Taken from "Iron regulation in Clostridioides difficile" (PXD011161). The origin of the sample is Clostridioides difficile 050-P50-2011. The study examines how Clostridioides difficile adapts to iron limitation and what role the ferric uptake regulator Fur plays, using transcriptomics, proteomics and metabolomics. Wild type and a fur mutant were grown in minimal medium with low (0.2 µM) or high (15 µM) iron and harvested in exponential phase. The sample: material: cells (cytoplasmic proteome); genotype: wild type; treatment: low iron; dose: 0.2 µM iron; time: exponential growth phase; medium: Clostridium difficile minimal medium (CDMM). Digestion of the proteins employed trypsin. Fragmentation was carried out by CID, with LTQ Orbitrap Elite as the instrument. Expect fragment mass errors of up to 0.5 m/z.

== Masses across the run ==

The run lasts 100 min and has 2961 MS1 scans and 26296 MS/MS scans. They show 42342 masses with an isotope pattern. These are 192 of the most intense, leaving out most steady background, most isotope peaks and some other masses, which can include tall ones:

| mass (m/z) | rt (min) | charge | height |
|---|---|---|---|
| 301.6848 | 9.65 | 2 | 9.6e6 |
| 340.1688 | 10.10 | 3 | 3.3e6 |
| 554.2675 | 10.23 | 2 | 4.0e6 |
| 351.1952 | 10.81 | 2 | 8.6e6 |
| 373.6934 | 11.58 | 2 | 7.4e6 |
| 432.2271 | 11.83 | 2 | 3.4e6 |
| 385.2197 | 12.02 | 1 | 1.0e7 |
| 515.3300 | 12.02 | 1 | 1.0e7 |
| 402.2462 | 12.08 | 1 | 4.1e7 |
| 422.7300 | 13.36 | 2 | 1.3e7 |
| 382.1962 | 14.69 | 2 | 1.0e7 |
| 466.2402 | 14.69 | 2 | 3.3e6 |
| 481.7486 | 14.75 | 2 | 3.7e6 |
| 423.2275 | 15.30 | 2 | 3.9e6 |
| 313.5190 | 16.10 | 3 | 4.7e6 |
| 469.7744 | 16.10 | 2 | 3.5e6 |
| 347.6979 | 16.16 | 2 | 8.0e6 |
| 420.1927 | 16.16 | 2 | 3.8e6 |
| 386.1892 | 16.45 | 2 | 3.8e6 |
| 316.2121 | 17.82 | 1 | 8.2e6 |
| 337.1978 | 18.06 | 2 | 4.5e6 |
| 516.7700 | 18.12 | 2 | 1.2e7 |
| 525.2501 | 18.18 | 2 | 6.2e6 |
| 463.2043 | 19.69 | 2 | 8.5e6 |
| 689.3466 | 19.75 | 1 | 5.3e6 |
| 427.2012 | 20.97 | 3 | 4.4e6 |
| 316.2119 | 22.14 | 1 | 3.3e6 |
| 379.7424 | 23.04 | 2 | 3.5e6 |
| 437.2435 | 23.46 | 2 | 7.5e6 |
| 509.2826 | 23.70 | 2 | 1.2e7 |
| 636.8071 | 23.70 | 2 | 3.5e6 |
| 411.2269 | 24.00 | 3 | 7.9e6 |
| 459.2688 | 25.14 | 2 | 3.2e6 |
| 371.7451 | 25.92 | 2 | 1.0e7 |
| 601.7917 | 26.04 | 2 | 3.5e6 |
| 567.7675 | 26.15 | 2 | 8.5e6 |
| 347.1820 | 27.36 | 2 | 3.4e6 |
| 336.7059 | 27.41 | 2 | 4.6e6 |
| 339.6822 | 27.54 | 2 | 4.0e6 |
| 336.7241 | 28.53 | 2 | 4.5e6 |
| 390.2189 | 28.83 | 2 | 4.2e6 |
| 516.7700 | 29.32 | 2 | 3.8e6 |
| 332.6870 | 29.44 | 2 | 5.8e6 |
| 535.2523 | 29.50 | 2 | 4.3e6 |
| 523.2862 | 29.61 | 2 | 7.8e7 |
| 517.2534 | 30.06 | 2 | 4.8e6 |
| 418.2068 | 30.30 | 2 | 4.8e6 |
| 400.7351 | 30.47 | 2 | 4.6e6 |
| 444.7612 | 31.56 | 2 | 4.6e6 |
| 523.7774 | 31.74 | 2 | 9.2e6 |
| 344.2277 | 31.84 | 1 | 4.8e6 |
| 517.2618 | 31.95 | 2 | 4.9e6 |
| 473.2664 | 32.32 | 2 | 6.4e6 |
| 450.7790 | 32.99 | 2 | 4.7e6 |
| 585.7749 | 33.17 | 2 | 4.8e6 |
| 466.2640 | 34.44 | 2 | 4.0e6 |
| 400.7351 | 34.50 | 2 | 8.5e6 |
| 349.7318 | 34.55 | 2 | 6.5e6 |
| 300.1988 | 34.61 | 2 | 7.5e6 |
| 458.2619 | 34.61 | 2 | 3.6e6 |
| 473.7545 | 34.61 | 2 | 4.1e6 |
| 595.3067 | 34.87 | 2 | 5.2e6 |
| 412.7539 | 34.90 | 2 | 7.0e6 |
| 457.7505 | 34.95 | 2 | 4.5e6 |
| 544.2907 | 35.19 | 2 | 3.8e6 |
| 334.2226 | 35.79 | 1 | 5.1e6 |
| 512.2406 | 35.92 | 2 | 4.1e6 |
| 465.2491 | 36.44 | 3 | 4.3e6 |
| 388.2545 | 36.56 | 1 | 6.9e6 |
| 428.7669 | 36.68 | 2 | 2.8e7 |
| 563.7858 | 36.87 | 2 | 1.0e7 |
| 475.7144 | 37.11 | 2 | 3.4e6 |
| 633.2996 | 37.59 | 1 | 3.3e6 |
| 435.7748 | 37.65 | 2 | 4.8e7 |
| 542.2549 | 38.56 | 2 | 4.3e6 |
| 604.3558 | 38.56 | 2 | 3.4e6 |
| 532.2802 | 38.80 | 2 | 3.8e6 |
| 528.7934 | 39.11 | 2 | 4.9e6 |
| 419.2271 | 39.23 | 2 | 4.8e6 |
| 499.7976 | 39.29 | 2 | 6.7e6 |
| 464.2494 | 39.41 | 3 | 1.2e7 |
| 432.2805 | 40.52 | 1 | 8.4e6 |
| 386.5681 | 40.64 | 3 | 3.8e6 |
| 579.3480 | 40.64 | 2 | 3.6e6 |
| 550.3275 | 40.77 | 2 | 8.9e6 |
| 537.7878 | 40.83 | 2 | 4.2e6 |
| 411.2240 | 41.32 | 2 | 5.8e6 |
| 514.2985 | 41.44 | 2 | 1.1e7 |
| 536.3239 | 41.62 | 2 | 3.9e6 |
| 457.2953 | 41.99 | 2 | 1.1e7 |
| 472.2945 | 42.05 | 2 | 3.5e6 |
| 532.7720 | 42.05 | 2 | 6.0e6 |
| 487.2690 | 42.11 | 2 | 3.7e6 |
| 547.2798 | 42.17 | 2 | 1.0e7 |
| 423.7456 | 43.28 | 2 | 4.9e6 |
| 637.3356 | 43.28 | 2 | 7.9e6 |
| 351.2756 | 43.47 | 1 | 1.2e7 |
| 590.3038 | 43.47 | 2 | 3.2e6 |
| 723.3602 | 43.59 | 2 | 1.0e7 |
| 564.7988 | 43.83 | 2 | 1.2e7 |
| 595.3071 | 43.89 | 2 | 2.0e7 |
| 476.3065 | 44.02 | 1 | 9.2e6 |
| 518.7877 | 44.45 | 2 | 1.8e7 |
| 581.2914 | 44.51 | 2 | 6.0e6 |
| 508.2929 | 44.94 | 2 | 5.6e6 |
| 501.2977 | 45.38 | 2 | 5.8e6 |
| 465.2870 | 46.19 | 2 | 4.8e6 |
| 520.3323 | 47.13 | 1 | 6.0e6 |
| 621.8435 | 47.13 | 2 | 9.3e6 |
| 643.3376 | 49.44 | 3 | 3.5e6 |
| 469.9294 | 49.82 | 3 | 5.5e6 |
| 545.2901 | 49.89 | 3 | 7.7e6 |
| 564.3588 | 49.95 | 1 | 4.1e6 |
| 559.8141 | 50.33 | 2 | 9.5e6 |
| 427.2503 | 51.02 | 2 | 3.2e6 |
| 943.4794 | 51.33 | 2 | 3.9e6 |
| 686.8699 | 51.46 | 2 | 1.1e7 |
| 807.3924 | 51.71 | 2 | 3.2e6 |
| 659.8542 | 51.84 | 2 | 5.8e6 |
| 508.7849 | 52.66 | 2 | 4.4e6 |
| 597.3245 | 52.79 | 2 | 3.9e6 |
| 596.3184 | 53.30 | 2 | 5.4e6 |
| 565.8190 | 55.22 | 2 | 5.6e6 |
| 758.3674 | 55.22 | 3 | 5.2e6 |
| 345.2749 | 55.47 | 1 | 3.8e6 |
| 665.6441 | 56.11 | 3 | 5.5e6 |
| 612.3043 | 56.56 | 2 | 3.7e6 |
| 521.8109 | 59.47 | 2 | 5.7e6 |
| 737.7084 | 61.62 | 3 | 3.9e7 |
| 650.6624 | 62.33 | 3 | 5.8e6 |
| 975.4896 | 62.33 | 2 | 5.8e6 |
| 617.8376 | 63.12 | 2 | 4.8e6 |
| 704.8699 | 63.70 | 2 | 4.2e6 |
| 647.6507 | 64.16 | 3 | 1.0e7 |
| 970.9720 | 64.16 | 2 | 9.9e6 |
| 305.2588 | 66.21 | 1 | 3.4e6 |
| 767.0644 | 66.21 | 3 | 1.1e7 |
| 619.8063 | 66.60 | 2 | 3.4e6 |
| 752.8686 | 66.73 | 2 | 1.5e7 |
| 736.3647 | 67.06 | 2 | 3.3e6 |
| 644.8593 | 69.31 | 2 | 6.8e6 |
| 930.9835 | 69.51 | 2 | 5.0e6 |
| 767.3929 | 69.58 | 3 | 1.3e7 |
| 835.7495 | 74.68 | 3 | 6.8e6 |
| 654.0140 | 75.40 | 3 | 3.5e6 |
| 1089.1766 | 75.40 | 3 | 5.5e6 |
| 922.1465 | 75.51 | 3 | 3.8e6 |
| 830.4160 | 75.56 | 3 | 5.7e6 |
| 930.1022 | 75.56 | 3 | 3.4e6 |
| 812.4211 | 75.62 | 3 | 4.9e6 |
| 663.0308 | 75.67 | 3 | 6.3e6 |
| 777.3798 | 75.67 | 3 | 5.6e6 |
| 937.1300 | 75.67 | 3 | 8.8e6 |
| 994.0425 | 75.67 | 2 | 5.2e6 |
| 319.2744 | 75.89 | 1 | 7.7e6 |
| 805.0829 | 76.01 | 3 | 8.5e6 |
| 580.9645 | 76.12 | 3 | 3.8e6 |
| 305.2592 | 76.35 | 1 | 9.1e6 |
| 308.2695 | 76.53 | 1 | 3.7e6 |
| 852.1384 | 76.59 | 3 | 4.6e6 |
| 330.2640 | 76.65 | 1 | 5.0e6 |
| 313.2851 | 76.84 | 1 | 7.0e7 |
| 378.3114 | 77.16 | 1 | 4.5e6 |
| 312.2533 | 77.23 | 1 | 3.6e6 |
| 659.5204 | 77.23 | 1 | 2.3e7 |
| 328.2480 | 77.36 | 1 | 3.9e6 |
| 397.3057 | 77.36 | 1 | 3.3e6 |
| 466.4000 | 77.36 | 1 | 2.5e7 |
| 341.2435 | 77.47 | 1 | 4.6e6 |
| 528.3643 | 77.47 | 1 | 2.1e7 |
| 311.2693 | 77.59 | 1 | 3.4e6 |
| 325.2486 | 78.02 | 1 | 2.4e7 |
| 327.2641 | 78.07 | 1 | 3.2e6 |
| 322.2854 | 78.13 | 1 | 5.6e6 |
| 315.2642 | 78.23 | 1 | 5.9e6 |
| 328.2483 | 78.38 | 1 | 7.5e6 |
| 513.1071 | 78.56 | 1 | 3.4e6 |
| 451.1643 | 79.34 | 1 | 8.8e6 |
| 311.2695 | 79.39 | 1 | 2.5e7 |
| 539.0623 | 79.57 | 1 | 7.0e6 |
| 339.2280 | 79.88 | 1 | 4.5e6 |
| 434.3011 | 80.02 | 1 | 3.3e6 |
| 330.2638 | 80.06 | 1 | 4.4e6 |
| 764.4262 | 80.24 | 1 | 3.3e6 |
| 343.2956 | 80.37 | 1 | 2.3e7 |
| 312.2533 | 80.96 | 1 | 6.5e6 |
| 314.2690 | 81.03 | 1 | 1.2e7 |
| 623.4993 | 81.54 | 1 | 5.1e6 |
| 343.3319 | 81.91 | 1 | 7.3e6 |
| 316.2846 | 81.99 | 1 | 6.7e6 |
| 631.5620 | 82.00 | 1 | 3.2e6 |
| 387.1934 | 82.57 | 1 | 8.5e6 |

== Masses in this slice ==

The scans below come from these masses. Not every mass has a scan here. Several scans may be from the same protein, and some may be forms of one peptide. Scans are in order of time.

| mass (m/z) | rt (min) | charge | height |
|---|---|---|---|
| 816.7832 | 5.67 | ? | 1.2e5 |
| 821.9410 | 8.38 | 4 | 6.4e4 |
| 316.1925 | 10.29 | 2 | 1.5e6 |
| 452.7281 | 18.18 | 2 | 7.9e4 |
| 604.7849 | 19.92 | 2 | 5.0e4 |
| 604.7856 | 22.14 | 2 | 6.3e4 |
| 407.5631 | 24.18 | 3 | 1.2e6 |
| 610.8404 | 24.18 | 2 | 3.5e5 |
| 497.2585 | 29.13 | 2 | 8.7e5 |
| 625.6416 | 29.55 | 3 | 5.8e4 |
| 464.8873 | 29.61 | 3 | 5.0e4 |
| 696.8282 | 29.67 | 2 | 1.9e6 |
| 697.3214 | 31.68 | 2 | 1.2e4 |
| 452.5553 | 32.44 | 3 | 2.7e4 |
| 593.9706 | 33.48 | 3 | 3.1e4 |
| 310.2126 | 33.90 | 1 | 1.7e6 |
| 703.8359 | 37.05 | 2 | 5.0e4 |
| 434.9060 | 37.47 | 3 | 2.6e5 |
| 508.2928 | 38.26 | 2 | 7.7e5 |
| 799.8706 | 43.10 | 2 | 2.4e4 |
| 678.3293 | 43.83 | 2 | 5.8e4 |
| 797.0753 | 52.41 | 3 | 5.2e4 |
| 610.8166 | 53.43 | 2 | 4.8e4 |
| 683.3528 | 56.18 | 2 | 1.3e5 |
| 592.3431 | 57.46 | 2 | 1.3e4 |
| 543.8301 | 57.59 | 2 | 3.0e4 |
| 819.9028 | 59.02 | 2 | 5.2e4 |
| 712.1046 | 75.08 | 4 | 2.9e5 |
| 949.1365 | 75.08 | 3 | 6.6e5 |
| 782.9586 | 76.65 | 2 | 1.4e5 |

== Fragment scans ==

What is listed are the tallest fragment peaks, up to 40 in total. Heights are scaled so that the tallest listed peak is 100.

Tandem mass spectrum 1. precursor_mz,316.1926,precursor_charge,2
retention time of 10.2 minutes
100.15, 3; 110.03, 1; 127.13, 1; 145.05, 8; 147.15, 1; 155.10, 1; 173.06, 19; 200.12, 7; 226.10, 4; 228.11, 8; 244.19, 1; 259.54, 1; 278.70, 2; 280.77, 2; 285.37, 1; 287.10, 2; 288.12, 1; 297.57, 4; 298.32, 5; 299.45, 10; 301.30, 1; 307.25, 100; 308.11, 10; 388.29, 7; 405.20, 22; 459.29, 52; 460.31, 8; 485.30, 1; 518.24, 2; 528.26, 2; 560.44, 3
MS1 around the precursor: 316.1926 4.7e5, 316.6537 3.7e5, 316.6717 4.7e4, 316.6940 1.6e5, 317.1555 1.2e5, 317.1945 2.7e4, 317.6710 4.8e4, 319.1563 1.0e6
Proposed peptide: ATAGALK [firm, 99%]
Source protein: Uncharacterized protein (KRM00_002204, A0A346WRW8)
Fragment ions:
145.05: a_2
173.06: b_2
226.10: b_3-H2O
307.25: p-H2O++
388.29: y_4
459.29: y_5
460.31: y_5 13C
560.44: y_6

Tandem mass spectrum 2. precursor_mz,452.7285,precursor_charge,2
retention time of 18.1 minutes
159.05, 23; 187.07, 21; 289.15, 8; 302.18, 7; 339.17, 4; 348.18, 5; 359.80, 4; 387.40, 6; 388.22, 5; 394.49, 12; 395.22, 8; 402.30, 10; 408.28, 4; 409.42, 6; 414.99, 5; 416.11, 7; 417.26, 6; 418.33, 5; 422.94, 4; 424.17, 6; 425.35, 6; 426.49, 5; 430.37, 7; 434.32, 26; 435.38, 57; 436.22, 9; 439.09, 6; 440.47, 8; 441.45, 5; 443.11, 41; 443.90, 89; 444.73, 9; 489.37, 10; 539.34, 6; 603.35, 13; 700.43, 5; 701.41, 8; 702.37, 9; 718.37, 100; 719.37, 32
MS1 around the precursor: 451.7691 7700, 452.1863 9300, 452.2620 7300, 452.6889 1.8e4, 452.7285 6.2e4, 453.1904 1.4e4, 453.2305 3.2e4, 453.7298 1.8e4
Proposed peptide: SVDNSLNR [firm, 99%]
Source protein: Peptidase (NCTC13307_00296, A0A381I539)
Fragment ions:
159.05: a_2
187.07: b_2
289.15: y_2
302.18: b_3
359.80: y_6++
402.30: y_3
409.42: y_7++
416.11: b_4
443.90: p-H2O++
489.37: y_4
603.35: y_5
700.43: y_6-H2O
701.41: y_6-NH3
702.37: a_7
718.37: y_6
719.37: y_6 13C

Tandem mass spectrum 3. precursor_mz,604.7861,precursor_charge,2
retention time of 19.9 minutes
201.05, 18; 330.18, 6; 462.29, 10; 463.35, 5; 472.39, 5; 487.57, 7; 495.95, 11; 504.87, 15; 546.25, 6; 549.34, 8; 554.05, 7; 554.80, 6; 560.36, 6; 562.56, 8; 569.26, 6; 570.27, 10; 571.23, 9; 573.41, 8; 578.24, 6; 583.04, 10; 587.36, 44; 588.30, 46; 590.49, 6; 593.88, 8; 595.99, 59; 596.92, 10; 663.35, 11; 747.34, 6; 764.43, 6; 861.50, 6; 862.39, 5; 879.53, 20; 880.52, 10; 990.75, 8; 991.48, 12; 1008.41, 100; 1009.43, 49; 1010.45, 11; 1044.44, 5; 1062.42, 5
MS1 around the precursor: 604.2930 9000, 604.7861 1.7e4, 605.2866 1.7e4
Proposed peptide: TVEDTNSN(+0.98)SIK [good, 95%]
Source protein: Uncharacterized protein (KRM00_002204, A0A346WRW8)
Fragment ions:
201.05: b_2
462.29: y_4
495.95: y_9-H2O++
504.87: y_9++
546.25: b_5
549.34: y_5
595.99: p-H2O++
663.35: y_6
764.43: y_7
861.50: y_8-H2O
879.53: y_8
880.52: y_8 13C
991.48: y_9-NH3
1008.41: y_9
1009.43: y_9 13C
1044.44: b_10-H2O
1062.42: b_10

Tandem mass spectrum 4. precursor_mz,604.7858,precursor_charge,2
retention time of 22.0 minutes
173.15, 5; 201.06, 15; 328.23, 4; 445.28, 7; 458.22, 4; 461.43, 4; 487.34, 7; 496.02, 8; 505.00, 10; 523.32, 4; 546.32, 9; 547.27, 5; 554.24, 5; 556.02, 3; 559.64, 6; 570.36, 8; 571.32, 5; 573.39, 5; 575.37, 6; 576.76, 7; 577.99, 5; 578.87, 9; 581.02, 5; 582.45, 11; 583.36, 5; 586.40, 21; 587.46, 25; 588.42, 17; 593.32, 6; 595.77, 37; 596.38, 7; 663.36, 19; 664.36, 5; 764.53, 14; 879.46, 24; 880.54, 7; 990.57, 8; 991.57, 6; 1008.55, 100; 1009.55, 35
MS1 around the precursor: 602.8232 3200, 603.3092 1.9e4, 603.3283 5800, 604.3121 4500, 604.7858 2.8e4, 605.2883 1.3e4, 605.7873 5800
The same precursor as scan 3, but 2 min later. A modification may sit on another residue here, which would move the fragments between the two sites. Shared peaks include that scan's b_2, b_5, y_6, y_7, y_8, y_9 and y_9++.
Proposed peptide: TVEDTN(+0.98)SNSIK [fair, 70%] / TVEDTNSN(+0.98)SIK [speculative, 25%]
The peaks do not settle the modification site.
Source protein: Uncharacterized protein (KRM00_002204, A0A346WRW8)
Fragment ions, taking the likeliest candidate:
173.15: a_2
201.06: b_2
445.28: b_4
461.43: y_4
496.02: y_9-H2O++
505.00: y_9++
546.32: b_5
554.24: y_10++
595.77: p-H2O++
663.36: y_6
664.36: y_6 13C
764.53: y_7
879.46: y_8
880.54: y_8 13C
990.57: y_9-H2O
1008.55: y_9
1009.55: y_9 13C

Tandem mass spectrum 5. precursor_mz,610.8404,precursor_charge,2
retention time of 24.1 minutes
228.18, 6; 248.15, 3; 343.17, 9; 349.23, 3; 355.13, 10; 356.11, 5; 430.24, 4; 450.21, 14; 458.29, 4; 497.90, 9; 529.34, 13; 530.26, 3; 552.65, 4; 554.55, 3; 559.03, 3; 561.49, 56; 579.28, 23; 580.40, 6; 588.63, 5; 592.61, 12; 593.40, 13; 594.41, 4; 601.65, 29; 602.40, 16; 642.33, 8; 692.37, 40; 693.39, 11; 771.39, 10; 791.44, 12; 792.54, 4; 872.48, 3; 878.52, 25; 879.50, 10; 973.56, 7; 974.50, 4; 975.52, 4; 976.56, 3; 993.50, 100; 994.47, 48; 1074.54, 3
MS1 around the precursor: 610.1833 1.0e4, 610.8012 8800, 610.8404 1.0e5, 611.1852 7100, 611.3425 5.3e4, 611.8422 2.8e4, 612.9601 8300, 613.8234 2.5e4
Proposed peptide: VKDSVLETTTK [firm, 99%]
Source protein: Uncharacterized protein (KRM00_002204, A0A346WRW8)
Fragment ions:
228.18: b_2
248.15: y_2
343.17: b_3
349.23: y_3
430.24: b_4
450.21: y_4
529.34: b_5
530.26: b_5 13C
561.49: y_10++
579.28: y_5
580.40: y_5 13C
601.65: p-H2O++
642.33: b_6
692.37: y_6
693.39: y_6 13C
771.39: b_7
791.44: y_7
792.54: y_7 13C
872.48: b_8
878.52: y_8
879.50: y_8 13C
973.56: b_9
974.50: b_9 13C
975.52: y_9-H2O
993.50: y_9
994.47: y_9 13C
1074.54: b_10

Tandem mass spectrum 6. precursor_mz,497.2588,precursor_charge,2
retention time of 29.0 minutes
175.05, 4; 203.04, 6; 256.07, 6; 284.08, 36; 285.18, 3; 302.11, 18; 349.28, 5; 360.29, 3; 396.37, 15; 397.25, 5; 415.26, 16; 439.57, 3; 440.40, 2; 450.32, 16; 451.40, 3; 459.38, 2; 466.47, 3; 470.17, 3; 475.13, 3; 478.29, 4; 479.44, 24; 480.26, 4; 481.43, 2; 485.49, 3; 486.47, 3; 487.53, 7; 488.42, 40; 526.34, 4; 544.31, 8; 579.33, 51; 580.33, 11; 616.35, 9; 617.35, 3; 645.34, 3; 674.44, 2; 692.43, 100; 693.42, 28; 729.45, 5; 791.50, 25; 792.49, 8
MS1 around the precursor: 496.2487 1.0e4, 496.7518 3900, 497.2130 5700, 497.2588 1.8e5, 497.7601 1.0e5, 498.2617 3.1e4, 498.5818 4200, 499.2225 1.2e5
Relative to scan 5, this peptide measures about 227.16 Da lighter. The peaks in common include that scan's y_3, y_4, y_5, y_6 and y_7. Shifted by that mass: scan 5's b_4 to 203.04 (b_2 here), b_5 to 302.11 (b_3 here), b_6 to 415.26 (b_4 here), b_7 to 544.31 (b_5 here), b_8 to 645.34 (b_6 here).
Proposed peptide: DSVLETTTK [firm, 99%]
Source protein: Uncharacterized protein (KRM00_002204, A0A346WRW8)
Fragment ions:
175.05: a_2
203.04: b_2
284.08: b_3-H2O
302.11: b_3
349.28: y_3
396.37: y_7++
415.26: b_4
450.32: y_4
451.40: y_4 13C
488.42: p-H2O++
526.34: b_5-H2O
544.31: b_5
579.33: y_5
580.33: y_5 13C
645.34: b_6
674.44: y_6-H2O
692.43: y_6
693.42: y_6 13C
791.50: y_7
792.49: y_7 13C

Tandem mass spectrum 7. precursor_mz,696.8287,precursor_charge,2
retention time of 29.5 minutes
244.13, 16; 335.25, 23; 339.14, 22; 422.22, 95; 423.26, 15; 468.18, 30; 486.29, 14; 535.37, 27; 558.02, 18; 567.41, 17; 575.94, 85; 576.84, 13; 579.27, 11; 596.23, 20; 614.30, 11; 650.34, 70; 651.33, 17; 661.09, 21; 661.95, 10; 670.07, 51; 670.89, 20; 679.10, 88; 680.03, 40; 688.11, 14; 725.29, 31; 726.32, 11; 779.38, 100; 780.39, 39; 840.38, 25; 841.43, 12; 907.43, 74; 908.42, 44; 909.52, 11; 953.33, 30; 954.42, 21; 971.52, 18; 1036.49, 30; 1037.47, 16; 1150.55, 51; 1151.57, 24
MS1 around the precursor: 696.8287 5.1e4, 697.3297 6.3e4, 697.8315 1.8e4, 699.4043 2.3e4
Proposed peptide: EINEQEDLSTSK [firm, 99%]
Source protein: Uncharacterized protein (KRM00_002204, A0A346WRW8)
Fragment ions:
335.25: y_3
339.14: b_3-H2O
422.22: y_4
423.26: y_4 13C
468.18: b_4-H2O
486.29: b_4
535.37: y_5
575.94: y_10++
596.23: b_5-H2O
614.30: b_5
650.34: y_6
651.33: y_6 13C
688.11: p-H2O++
725.29: b_6-H2O
779.38: y_7
780.39: y_7 13C
840.38: b_7-H2O
841.43: b_7-H2O 13C
907.43: y_8
908.42: y_8 13C
971.52: b_8
1036.49: y_9
1037.47: y_9 13C
1150.55: y_10
1151.57: y_10 13C

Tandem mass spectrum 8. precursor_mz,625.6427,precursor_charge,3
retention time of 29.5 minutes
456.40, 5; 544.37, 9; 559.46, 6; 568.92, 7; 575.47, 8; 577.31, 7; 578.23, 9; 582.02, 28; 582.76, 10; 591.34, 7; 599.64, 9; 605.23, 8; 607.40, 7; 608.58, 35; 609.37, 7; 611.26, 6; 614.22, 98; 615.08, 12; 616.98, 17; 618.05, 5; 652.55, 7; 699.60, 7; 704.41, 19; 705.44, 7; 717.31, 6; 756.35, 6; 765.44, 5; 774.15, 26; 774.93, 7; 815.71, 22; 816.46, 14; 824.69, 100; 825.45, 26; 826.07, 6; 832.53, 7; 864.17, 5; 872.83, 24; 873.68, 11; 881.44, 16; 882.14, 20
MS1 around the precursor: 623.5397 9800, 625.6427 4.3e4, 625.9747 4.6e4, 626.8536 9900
Proposed peptide: INTNEKNDNQEDIISK [firm, 99%]
Source protein: Lipoprotein (SAMEA1402366_01389, A0AB74R213)
Fragment ions:
575.47: y_5
652.55: y_11++
704.41: y_6
705.44: y_6 13C
774.15: y_13++
824.69: y_14++
832.53: y_7
881.44: y_15++

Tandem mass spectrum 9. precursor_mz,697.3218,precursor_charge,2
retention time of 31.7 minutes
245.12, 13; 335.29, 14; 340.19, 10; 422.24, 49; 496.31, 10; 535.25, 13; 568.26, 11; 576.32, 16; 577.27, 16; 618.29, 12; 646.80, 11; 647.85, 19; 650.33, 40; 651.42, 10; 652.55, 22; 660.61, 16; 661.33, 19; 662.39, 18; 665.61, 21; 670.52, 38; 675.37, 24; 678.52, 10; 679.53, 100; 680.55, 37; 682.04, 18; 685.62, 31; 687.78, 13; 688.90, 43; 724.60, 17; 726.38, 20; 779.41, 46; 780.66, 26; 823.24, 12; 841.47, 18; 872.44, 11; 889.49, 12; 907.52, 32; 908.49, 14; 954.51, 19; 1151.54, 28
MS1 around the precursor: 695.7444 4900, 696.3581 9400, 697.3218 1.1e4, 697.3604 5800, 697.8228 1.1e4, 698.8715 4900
Compared with scan 7, this peptide measures about 0.99 Da heavier. Shared peaks include that scan's y_3, y_4, y_5, y_6, y_7, y_8 and y_10++.
Proposed peptide: EIN(+0.98)EQEDLSTSK [good, 95%]
Source protein: Uncharacterized protein (KRM00_002204, A0A346WRW8)
Fragment ions:
335.29: y_3
340.19: b_3-H2O
422.24: y_4
535.25: y_5
576.32: y_10++
650.33: y_6
651.42: y_6 13C
726.38: b_6-H2O
779.41: y_7
889.49: y_8-H2O
907.52: y_8
908.49: y_8 13C
954.51: b_8-H2O
1151.54: y_10

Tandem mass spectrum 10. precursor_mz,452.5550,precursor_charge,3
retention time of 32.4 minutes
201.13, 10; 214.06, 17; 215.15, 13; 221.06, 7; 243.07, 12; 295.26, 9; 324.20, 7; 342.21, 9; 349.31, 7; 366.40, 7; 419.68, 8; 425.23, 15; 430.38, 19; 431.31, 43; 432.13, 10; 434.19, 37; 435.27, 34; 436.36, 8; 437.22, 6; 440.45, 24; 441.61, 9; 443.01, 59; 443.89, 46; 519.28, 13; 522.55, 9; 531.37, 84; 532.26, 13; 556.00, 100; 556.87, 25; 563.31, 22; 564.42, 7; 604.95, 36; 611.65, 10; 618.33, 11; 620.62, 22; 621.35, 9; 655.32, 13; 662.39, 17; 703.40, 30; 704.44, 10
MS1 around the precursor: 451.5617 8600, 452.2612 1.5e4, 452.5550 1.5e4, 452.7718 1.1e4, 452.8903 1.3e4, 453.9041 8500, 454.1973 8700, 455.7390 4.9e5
Proposed peptide: FM(+15.99)SDKLDEAGVK [good, 95%]
Source protein: Alanine racemase (alr2, A0AAX3H229)
Fragment ions:
295.26: b_2
366.40: y_7++
430.38: y_8++
531.37: y_10++
556.00: b_10++
604.95: y_11++
618.33: y_6

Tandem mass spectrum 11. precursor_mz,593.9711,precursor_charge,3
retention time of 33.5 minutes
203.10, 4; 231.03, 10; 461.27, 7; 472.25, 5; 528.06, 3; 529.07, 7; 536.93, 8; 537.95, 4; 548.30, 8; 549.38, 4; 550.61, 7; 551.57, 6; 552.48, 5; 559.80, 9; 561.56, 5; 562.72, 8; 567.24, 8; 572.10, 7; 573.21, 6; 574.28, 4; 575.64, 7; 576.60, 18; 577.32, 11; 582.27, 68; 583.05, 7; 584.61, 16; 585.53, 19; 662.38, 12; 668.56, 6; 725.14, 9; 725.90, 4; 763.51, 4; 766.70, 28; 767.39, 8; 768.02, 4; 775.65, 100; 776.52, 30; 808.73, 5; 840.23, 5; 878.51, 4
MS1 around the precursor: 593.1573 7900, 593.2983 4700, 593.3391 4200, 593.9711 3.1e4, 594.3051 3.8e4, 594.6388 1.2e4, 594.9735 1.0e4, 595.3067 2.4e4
Proposed peptide: TETIKTVEDTNSNSIK [firm, 99%]
Source protein: Uncharacterized protein (KRM00_002204, A0A346WRW8)
Fragment ions:
203.10: a_2
231.03: b_2
461.27: y_4
548.30: y_5
549.38: y_5 13C
559.80: b_10++
662.38: y_6
668.56: y_12++
725.14: y_13++
763.51: y_7
766.70: y_14-H2O++ or y_14-NH3++
775.65: y_14++
840.23: y_15++
878.51: y_8

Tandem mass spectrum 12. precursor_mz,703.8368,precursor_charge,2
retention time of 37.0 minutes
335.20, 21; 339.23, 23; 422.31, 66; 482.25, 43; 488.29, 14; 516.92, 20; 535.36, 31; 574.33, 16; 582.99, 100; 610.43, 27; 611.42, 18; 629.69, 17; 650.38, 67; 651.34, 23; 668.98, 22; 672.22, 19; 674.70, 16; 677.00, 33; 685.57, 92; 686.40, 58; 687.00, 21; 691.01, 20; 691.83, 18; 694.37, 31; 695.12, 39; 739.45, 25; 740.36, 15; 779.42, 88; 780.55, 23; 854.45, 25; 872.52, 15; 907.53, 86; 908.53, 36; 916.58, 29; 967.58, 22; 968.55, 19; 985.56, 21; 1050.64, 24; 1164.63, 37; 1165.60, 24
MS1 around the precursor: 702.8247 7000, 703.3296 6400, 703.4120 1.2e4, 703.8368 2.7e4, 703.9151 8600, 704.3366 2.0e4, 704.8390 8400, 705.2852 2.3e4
Relative to scan 7, this peptide measures about 14.02 Da heavier. Shared peaks include scan 7's y_3, y_4, y_5, y_6, y_7 and y_8. Moved by the same mass, divided by the ion's charge: scan 7's b_8 to 985.56, y_9 to 1050.64, y_10 to 1164.63, y_10++ to 582.99.
Proposed peptide: EINE(+14.02)QEDLSTSK [good, 90%]
Source protein: Uncharacterized protein (KRM00_002204, A0A346WRW8)
Fragment ions:
335.20: y_3
339.23: b_3-H2O
422.31: y_4
482.25: b_4-H2O
516.92: y_9-H2O++
535.36: y_5
582.99: y_10++
610.43: b_5-H2O
650.38: y_6
651.34: y_6 13C
695.12: p-H2O++
739.45: b_6-H2O
779.42: y_7
780.55: y_7 13C
854.45: b_7-H2O
872.52: b_7
907.53: y_8
908.53: y_8 13C
967.58: b_8-H2O
985.56: b_8
1050.64: y_9
1164.63: y_10
1165.60: y_10 13C

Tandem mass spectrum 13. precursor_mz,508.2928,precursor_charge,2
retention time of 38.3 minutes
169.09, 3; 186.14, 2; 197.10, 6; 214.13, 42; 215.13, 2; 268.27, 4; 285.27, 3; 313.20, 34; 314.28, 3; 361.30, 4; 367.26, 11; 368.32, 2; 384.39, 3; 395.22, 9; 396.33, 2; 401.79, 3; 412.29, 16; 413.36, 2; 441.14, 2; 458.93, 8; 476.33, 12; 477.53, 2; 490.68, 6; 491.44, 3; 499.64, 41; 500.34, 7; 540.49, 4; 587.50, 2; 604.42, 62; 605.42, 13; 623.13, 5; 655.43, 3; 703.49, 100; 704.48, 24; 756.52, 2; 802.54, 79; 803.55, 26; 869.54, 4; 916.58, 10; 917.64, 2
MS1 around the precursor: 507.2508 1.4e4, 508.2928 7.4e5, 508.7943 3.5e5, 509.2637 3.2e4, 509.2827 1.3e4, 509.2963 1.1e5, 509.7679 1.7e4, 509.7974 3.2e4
Proposed peptide: VNVVQDTLK [firm, 99%]
Source protein: Uncharacterized protein (KRM00_002204, A0A346WRW8)
Fragment ions:
186.14: a_2
197.10: b_2-NH3
214.13: b_2
285.27: a_3
313.20: b_3
361.30: y_3
384.39: a_4
395.22: b_4-NH3
396.33: b_4-NH3 13C
401.79: y_7++
412.29: b_4
413.36: b_4 13C
458.93: y_8++
476.33: y_4
499.64: p-H2O++
540.49: b_5
587.50: y_5-NH3
604.42: y_5
605.42: y_5 13C
655.43: b_6
703.49: y_6
704.48: y_6 13C
756.52: b_7
802.54: y_7
803.55: y_7 13C
869.54: b_8
916.58: y_8
917.64: y_8 13C

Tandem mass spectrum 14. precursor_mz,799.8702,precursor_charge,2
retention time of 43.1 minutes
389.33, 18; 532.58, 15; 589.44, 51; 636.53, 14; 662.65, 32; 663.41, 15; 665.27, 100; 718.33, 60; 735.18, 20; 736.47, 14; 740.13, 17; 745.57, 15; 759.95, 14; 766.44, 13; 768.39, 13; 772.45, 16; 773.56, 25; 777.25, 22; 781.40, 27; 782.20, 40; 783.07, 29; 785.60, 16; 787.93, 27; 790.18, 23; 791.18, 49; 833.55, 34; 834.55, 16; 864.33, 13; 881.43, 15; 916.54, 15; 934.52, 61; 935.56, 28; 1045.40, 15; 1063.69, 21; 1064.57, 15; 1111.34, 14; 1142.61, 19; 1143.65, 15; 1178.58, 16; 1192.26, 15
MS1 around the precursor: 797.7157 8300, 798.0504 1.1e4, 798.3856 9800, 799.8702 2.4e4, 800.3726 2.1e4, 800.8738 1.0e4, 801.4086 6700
Proposed peptide: (-17.03)-QYFNETDETVNKK [firm, 99%]
Source protein: Triosephosphate isomerase (tpi, A0AAX3GYB6)
Fragment ions:
389.33: y_3
532.58: y_9++
589.44: y_5
662.65: y_11++
665.27: b_5
718.33: y_6
766.44: b_6
791.18: p-H2O++
833.55: y_7
834.55: y_7 13C
864.33: b_7-NH3
881.43: b_7
916.54: y_8-H2O
934.52: y_8
935.56: y_8 13C
1063.69: y_9
1064.57: y_9 13C
1111.34: b_9

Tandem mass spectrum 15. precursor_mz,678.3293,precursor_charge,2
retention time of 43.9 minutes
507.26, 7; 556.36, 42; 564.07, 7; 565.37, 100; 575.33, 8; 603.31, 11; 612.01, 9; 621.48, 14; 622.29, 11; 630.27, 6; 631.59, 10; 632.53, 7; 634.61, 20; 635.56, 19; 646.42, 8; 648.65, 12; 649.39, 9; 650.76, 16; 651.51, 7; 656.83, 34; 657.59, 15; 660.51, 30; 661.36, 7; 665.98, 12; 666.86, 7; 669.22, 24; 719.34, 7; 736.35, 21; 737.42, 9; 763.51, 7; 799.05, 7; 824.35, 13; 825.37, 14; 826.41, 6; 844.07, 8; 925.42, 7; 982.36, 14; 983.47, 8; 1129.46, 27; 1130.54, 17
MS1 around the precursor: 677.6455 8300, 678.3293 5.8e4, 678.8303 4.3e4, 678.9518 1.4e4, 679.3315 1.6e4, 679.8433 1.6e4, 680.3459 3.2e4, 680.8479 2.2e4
Proposed peptide: LIFGTNEETGM(+15.99)K [firm, 99%]
Source protein: Peptidase (NCTC13307_00296, A0A381I539)
Fragment ions:
556.36: y_10-H2O++
564.07: y_5-NH3
565.37: y_10++
646.42: b_6
669.22: p-H2O++
824.35: y_7
925.42: y_8
982.36: y_9
983.47: y_9 13C
1129.46: y_10
1130.54: y_10 13C

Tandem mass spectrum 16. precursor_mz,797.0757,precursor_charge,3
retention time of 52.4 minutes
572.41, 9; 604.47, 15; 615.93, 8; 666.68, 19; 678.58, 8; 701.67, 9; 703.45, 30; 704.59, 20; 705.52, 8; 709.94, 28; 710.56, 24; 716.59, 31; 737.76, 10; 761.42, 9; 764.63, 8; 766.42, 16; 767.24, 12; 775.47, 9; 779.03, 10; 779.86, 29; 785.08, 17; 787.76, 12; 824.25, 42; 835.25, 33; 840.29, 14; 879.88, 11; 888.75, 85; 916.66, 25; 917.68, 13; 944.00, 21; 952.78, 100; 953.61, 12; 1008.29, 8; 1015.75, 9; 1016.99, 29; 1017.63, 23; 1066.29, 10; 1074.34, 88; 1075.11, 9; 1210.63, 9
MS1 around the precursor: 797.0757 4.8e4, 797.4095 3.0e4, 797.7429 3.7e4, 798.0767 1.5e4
Against scan 13, this peptide measures about 1373.63 Da heavier. The peaks in common include scan 13's y_5, y_6 and y_8.
Proposed peptide: EINEQEDLSTSKVNVVQDTLK [firm, 99%]
Source protein: Uncharacterized protein (KRM00_002204, A0A346WRW8)
Fragment ions:
572.41: y_10++
604.47: y_5
615.93: y_11++
666.68: y_12++
678.58: y_18+++
703.45: y_6
709.94: y_13++
716.59: y_19+++
737.76: b_13++
766.42: y_14++
824.25: y_15++
835.25: b_15-H2O++
888.75: y_16++
916.66: y_8
917.68: y_8 13C
952.78: y_17++
1008.29: y_18-H2O++
1015.75: y_9
1016.99: y_18++
1074.34: y_19++

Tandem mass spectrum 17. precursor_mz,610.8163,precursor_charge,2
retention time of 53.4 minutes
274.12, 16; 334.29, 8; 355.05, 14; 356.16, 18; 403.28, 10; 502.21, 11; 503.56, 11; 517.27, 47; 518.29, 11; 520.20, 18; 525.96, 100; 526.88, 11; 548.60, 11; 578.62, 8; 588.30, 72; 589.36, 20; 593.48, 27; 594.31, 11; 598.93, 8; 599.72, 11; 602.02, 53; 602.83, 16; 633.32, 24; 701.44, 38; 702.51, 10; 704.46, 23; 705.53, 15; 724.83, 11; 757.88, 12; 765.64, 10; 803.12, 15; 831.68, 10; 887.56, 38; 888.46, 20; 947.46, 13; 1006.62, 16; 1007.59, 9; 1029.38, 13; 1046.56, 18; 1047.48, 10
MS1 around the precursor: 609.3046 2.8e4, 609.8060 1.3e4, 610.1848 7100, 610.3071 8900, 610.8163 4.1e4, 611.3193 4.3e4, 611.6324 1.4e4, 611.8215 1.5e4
Proposed peptide: GLYGELANEVR [firm, 99%]
Source protein: Triosephosphate isomerase (tpi, A0AAX3GYB6)
Fragment ions:
274.12: y_2
334.29: b_3
403.28: y_3
502.21: b_5-H2O
517.27: y_4
518.29: y_4 13C
520.20: b_5
525.96: y_9++
588.30: y_5
589.36: y_5 13C
602.02: p-H2O++
633.32: b_6
701.44: y_6
702.51: y_6 13C
704.46: b_7
887.56: y_8
888.46: y_8 13C
947.46: b_9
1046.56: b_10
1047.48: b_10 13C

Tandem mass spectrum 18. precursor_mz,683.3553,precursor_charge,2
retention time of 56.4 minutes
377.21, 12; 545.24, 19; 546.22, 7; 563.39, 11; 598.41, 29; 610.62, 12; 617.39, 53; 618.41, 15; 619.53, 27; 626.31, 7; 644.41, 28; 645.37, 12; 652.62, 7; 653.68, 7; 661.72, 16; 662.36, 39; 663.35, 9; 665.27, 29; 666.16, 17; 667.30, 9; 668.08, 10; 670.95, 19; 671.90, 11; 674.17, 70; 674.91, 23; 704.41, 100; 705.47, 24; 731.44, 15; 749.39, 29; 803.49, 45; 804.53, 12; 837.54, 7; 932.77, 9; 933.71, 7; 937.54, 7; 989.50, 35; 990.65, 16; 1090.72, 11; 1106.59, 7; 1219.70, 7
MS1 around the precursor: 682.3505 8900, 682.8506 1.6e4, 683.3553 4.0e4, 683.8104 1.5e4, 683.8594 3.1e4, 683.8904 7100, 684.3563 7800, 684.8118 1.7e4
Proposed peptide: GAFTGEVSPLM(+15.99)LK [firm, 99%]
Source protein: Triosephosphate isomerase (tpi, A0AAX3GYB6)
Fragment ions:
377.21: b_4
545.24: b_6-H2O
546.22: b_6-H2O 13C
563.39: b_6
617.39: y_5
618.41: y_5 13C
619.53: y_11++
644.41: b_7-H2O
645.37: b_7-H2O 13C
662.36: b_7
663.35: b_7 13C
674.17: p-H2O++
704.41: y_6
705.47: y_6 13C
731.44: b_8-H2O
749.39: b_8
803.49: y_7
804.53: y_7 13C
989.50: y_9
990.65: y_9 13C
1090.72: y_10
1106.59: b_11

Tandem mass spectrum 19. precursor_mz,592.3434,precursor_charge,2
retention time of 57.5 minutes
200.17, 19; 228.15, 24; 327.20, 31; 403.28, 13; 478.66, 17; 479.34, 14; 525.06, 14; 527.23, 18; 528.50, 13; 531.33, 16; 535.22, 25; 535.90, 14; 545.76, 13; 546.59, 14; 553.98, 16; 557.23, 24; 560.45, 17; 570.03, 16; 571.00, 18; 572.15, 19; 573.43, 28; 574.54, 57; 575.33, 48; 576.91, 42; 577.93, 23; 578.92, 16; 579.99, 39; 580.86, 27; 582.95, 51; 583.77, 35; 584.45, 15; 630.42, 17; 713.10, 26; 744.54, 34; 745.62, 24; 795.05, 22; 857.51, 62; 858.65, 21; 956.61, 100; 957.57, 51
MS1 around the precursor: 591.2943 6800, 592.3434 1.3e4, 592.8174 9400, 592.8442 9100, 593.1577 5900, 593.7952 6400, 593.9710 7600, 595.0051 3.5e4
Proposed peptide: NIVLNNIIDR [firm, 99%]
Source protein: Peptidase (NCTC13307_00296, A0A381I539)
Fragment ions:
200.17: a_2
228.15: b_2
327.20: b_3
403.28: y_3
582.95: p-H2O++
630.42: y_5
744.54: y_6
857.51: y_7
858.65: y_7 13C
956.61: y_8
957.57: y_8 13C

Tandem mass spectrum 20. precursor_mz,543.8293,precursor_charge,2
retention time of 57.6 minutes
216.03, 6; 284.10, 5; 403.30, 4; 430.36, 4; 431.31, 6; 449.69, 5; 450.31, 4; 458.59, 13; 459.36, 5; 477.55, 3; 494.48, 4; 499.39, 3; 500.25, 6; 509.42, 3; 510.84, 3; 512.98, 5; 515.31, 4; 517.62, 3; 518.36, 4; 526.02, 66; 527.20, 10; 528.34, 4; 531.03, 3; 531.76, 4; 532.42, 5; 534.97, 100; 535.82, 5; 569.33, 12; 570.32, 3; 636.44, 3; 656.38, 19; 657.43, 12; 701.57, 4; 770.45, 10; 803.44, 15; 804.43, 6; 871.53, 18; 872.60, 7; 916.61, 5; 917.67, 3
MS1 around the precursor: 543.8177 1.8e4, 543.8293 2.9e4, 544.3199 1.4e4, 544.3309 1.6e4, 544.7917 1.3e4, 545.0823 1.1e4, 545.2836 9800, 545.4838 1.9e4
Proposed peptide: NTTLNLGILK [good, 90%]
Source protein: Peptidase (NCTC13307_00296, A0A381I539)
Fragment ions:
216.03: b_2
430.36: y_4
534.97: p-H2O++
770.45: y_7
871.53: y_8
872.60: y_8 13C

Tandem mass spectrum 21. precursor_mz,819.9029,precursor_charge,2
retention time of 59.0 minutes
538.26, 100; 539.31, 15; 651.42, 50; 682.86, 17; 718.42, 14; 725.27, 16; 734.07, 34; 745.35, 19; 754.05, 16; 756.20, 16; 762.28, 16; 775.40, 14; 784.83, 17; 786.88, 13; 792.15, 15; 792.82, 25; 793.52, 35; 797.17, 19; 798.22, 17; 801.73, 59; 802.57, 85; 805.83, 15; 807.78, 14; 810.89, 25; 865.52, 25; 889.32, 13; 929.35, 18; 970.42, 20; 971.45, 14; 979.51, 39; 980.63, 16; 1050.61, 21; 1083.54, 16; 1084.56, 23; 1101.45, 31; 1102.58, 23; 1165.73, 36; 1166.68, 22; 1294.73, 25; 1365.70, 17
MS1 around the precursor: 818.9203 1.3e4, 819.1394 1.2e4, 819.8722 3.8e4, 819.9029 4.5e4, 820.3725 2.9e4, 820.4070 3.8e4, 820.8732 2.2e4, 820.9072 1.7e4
Proposed peptide: TATAEDANDVISYIR [firm, 99%]
Source protein: Triosephosphate isomerase (tpi, A0AAX3GYB6)
Fragment ions:
538.26: y_4
539.31: y_4 13C
651.42: y_5
734.07: y_13++
810.89: p-H2O++
865.52: y_7
889.32: b_9
970.42: b_10-H2O
979.51: y_8
980.63: y_8 13C
1050.61: y_9
1083.54: b_11-H2O
1084.56: b_11-NH3
1101.45: b_11
1102.58: b_11 13C
1165.73: y_10
1166.68: y_10 13C
1294.73: y_11
1365.70: y_12

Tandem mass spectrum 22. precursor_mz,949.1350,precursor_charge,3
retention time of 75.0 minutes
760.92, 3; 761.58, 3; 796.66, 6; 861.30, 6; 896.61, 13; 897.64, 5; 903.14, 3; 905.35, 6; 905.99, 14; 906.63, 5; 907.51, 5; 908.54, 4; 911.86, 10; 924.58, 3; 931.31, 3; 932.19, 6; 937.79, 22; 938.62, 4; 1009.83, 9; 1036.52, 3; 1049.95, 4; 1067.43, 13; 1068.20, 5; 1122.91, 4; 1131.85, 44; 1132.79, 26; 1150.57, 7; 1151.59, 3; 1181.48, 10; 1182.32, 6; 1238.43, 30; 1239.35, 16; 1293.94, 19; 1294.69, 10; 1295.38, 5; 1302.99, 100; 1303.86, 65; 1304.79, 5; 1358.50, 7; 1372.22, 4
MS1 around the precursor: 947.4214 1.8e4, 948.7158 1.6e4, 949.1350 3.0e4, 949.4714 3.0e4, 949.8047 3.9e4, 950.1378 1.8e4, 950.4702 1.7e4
Proposed peptide: IQENVEDILAEAKEINEQEDLSTSK [firm, 99%]
Source protein: Uncharacterized protein (KRM00_002204, A0A346WRW8)
Fragment ions:
760.92: y_13++
796.66: y_14++
896.61: y_16++ or b_16-H2O++
911.86: y_24+++
1009.83: y_18++
1067.43: y_19++
1131.85: y_20++
1150.57: y_10
1151.59: y_10 13C
1181.48: y_21++
1238.43: y_22++
1293.94: y_23-H2O++ or y_23-NH3++
1302.99: y_23++

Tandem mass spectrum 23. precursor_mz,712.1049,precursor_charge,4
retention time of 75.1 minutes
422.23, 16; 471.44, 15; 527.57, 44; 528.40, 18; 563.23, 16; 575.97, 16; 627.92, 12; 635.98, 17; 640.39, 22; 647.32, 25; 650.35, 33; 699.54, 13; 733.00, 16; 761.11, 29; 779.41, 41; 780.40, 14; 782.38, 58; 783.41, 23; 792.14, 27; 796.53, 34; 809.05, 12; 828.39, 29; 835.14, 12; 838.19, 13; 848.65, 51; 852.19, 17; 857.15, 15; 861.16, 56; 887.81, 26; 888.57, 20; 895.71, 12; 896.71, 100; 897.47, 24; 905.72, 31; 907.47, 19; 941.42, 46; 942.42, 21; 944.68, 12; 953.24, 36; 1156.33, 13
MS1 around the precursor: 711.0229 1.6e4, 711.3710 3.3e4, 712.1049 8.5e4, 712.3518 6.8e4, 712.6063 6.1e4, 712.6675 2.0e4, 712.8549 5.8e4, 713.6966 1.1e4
Against scan 7, this peptide measures about 1452.75 Da heavier. Shared peaks include that scan's y_4, y_6, y_7, y_8 and y_10++.
Proposed peptide: IQENVEDILAEAKEINEQEDLSTSK [firm, 99%]
Source protein: Uncharacterized protein (KRM00_002204, A0A346WRW8)
Fragment ions:
422.23: y_4
471.44: b_8++
575.97: y_10++
635.98: y_17+++
650.35: y_6
761.11: y_13++
779.41: y_7
780.40: y_7 13C
792.14: b_14++
796.53: y_14++
828.39: b_7
848.65: b_15++
861.16: y_15++
896.71: y_16++
905.72: b_16++
907.47: y_8
941.42: b_8
942.42: b_8 13C
953.24: y_17++
1156.33: b_20++

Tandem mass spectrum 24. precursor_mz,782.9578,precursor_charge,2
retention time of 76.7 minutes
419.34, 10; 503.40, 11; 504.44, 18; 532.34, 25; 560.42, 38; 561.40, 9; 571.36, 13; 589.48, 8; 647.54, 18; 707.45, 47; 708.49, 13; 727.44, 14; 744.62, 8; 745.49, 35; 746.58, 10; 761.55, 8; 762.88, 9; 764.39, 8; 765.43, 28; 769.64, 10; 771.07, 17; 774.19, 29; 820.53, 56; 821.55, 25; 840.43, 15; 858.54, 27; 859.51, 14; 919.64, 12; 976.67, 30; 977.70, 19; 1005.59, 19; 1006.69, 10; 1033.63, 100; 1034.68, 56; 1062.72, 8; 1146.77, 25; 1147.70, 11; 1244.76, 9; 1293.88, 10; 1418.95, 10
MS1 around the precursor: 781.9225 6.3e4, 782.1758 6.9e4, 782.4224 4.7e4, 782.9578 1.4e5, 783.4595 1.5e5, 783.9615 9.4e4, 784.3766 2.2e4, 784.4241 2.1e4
Proposed peptide: TGIFLGGVLFGTVGVK [firm, 99%]
Source protein: Uncharacterized protein (KRM00_002204, A0A346WRW8)
Fragment ions:
419.34: b_4
503.40: y_5
504.44: a_5
532.34: b_5
560.42: y_6
571.36: b_6-H2O
589.48: b_6
647.54: y_13++
707.45: y_7
708.49: y_7 13C
727.44: b_8-H2O
745.49: b_8
746.58: b_8 13C
774.19: p-H2O++
820.53: y_8
821.55: y_8 13C
858.54: b_9
859.51: b_9 13C
919.64: y_9
976.67: y_10
977.70: y_10 13C
1005.59: b_10
1006.69: b_10 13C
1033.63: y_11
1034.68: y_11 13C
1062.72: b_11
1146.77: y_12
1147.70: y_12 13C
1244.76: b_13-H2O
1293.88: y_13
1418.95: b_15

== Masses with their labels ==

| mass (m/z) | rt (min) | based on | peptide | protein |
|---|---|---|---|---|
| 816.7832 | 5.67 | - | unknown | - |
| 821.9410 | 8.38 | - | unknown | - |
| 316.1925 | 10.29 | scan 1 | ATAGALK | Uncharacterized protein (A0A346WRW8) |
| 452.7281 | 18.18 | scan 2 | SVDNSLNR | Peptidase (A0A381I539) |
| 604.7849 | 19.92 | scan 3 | TVEDTNSN(+0.98)SIK | Uncharacterized protein (A0A346WRW8) |
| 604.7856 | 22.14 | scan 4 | TVEDTN(+0.98)SNSIK (site uncertain) | Uncharacterized protein (A0A346WRW8) |
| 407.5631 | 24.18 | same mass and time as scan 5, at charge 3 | VKDSVLETTTK | Uncharacterized protein (A0A346WRW8) |
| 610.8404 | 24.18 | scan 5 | VKDSVLETTTK | Uncharacterized protein (A0A346WRW8) |
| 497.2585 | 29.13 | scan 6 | DSVLETTTK | Uncharacterized protein (A0A346WRW8) |
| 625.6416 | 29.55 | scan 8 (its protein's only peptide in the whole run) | INTNEKNDNQEDIISK | Lipoprotein (A0AB74R213) (rests on one peptide) |
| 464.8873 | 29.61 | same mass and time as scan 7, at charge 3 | EINEQEDLSTSK | Uncharacterized protein (A0A346WRW8) |
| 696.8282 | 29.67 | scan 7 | EINEQEDLSTSK | Uncharacterized protein (A0A346WRW8) |
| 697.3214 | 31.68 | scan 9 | EIN(+0.98)EQEDLSTSK | Uncharacterized protein (A0A346WRW8) |
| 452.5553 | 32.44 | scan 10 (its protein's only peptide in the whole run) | FM(+15.99)SDKLDEAGVK | alr2 (rests on one peptide) |
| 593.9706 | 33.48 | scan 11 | TETIKTVEDTNSNSIK | Uncharacterized protein (A0A346WRW8) |
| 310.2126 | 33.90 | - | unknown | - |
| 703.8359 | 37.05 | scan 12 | EINE(+14.02)QEDLSTSK | Uncharacterized protein (A0A346WRW8) |
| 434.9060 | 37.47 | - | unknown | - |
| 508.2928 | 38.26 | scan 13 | VNVVQDTLK | Uncharacterized protein (A0A346WRW8) |
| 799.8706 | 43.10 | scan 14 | (-17.03)-QYFNETDETVNKK | tpi |
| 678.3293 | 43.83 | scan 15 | LIFGTNEETGM(+15.99)K | Peptidase (A0A381I539) |
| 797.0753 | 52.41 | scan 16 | EINEQEDLSTSKVNVVQDTLK | Uncharacterized protein (A0A346WRW8) |
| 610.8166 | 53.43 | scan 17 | GLYGELANEVR | tpi |
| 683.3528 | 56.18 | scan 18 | GAFTGEVSPLM(+15.99)LK | tpi |
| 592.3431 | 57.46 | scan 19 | NIVLNNIIDR | Peptidase (A0A381I539) |
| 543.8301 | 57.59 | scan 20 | NTTLNLGILK | Peptidase (A0A381I539) |
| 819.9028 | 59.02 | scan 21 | TATAEDANDVISYIR | tpi |
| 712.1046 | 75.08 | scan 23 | IQENVEDILAEAKEINEQEDLSTSK | Uncharacterized protein (A0A346WRW8) |
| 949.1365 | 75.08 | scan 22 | IQENVEDILAEAKEINEQEDLSTSK | Uncharacterized protein (A0A346WRW8) |
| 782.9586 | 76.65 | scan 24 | TGIFLGGVLFGTVGVK | Uncharacterized protein (A0A346WRW8) |

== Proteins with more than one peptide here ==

- Scans 1, 3, 4, 5, 6, 7, 9, 11, 12, 13, 16, 22, 23 and 24: 10 peptides of Uncharacterized protein (KRM00_002204, A0A346WRW8). These scans cover residues 9-24, 38-89 and 97-112 of its 131 residues.
- Scans 2, 15, 19 and 20: 4 peptides of Peptidase (NCTC13307_00296, A0A381I539). These scans cover residues 6-13, 142-153, 296-305 and 322-331 of its 435 residues.
- Scans 14, 17, 18 and 21: 4 peptides of Triosephosphate isomerase (tpi, A0AAX3GYB6). These scans cover residues 71-83, 99-111, 176-190 and 195-205 of its 247 residues.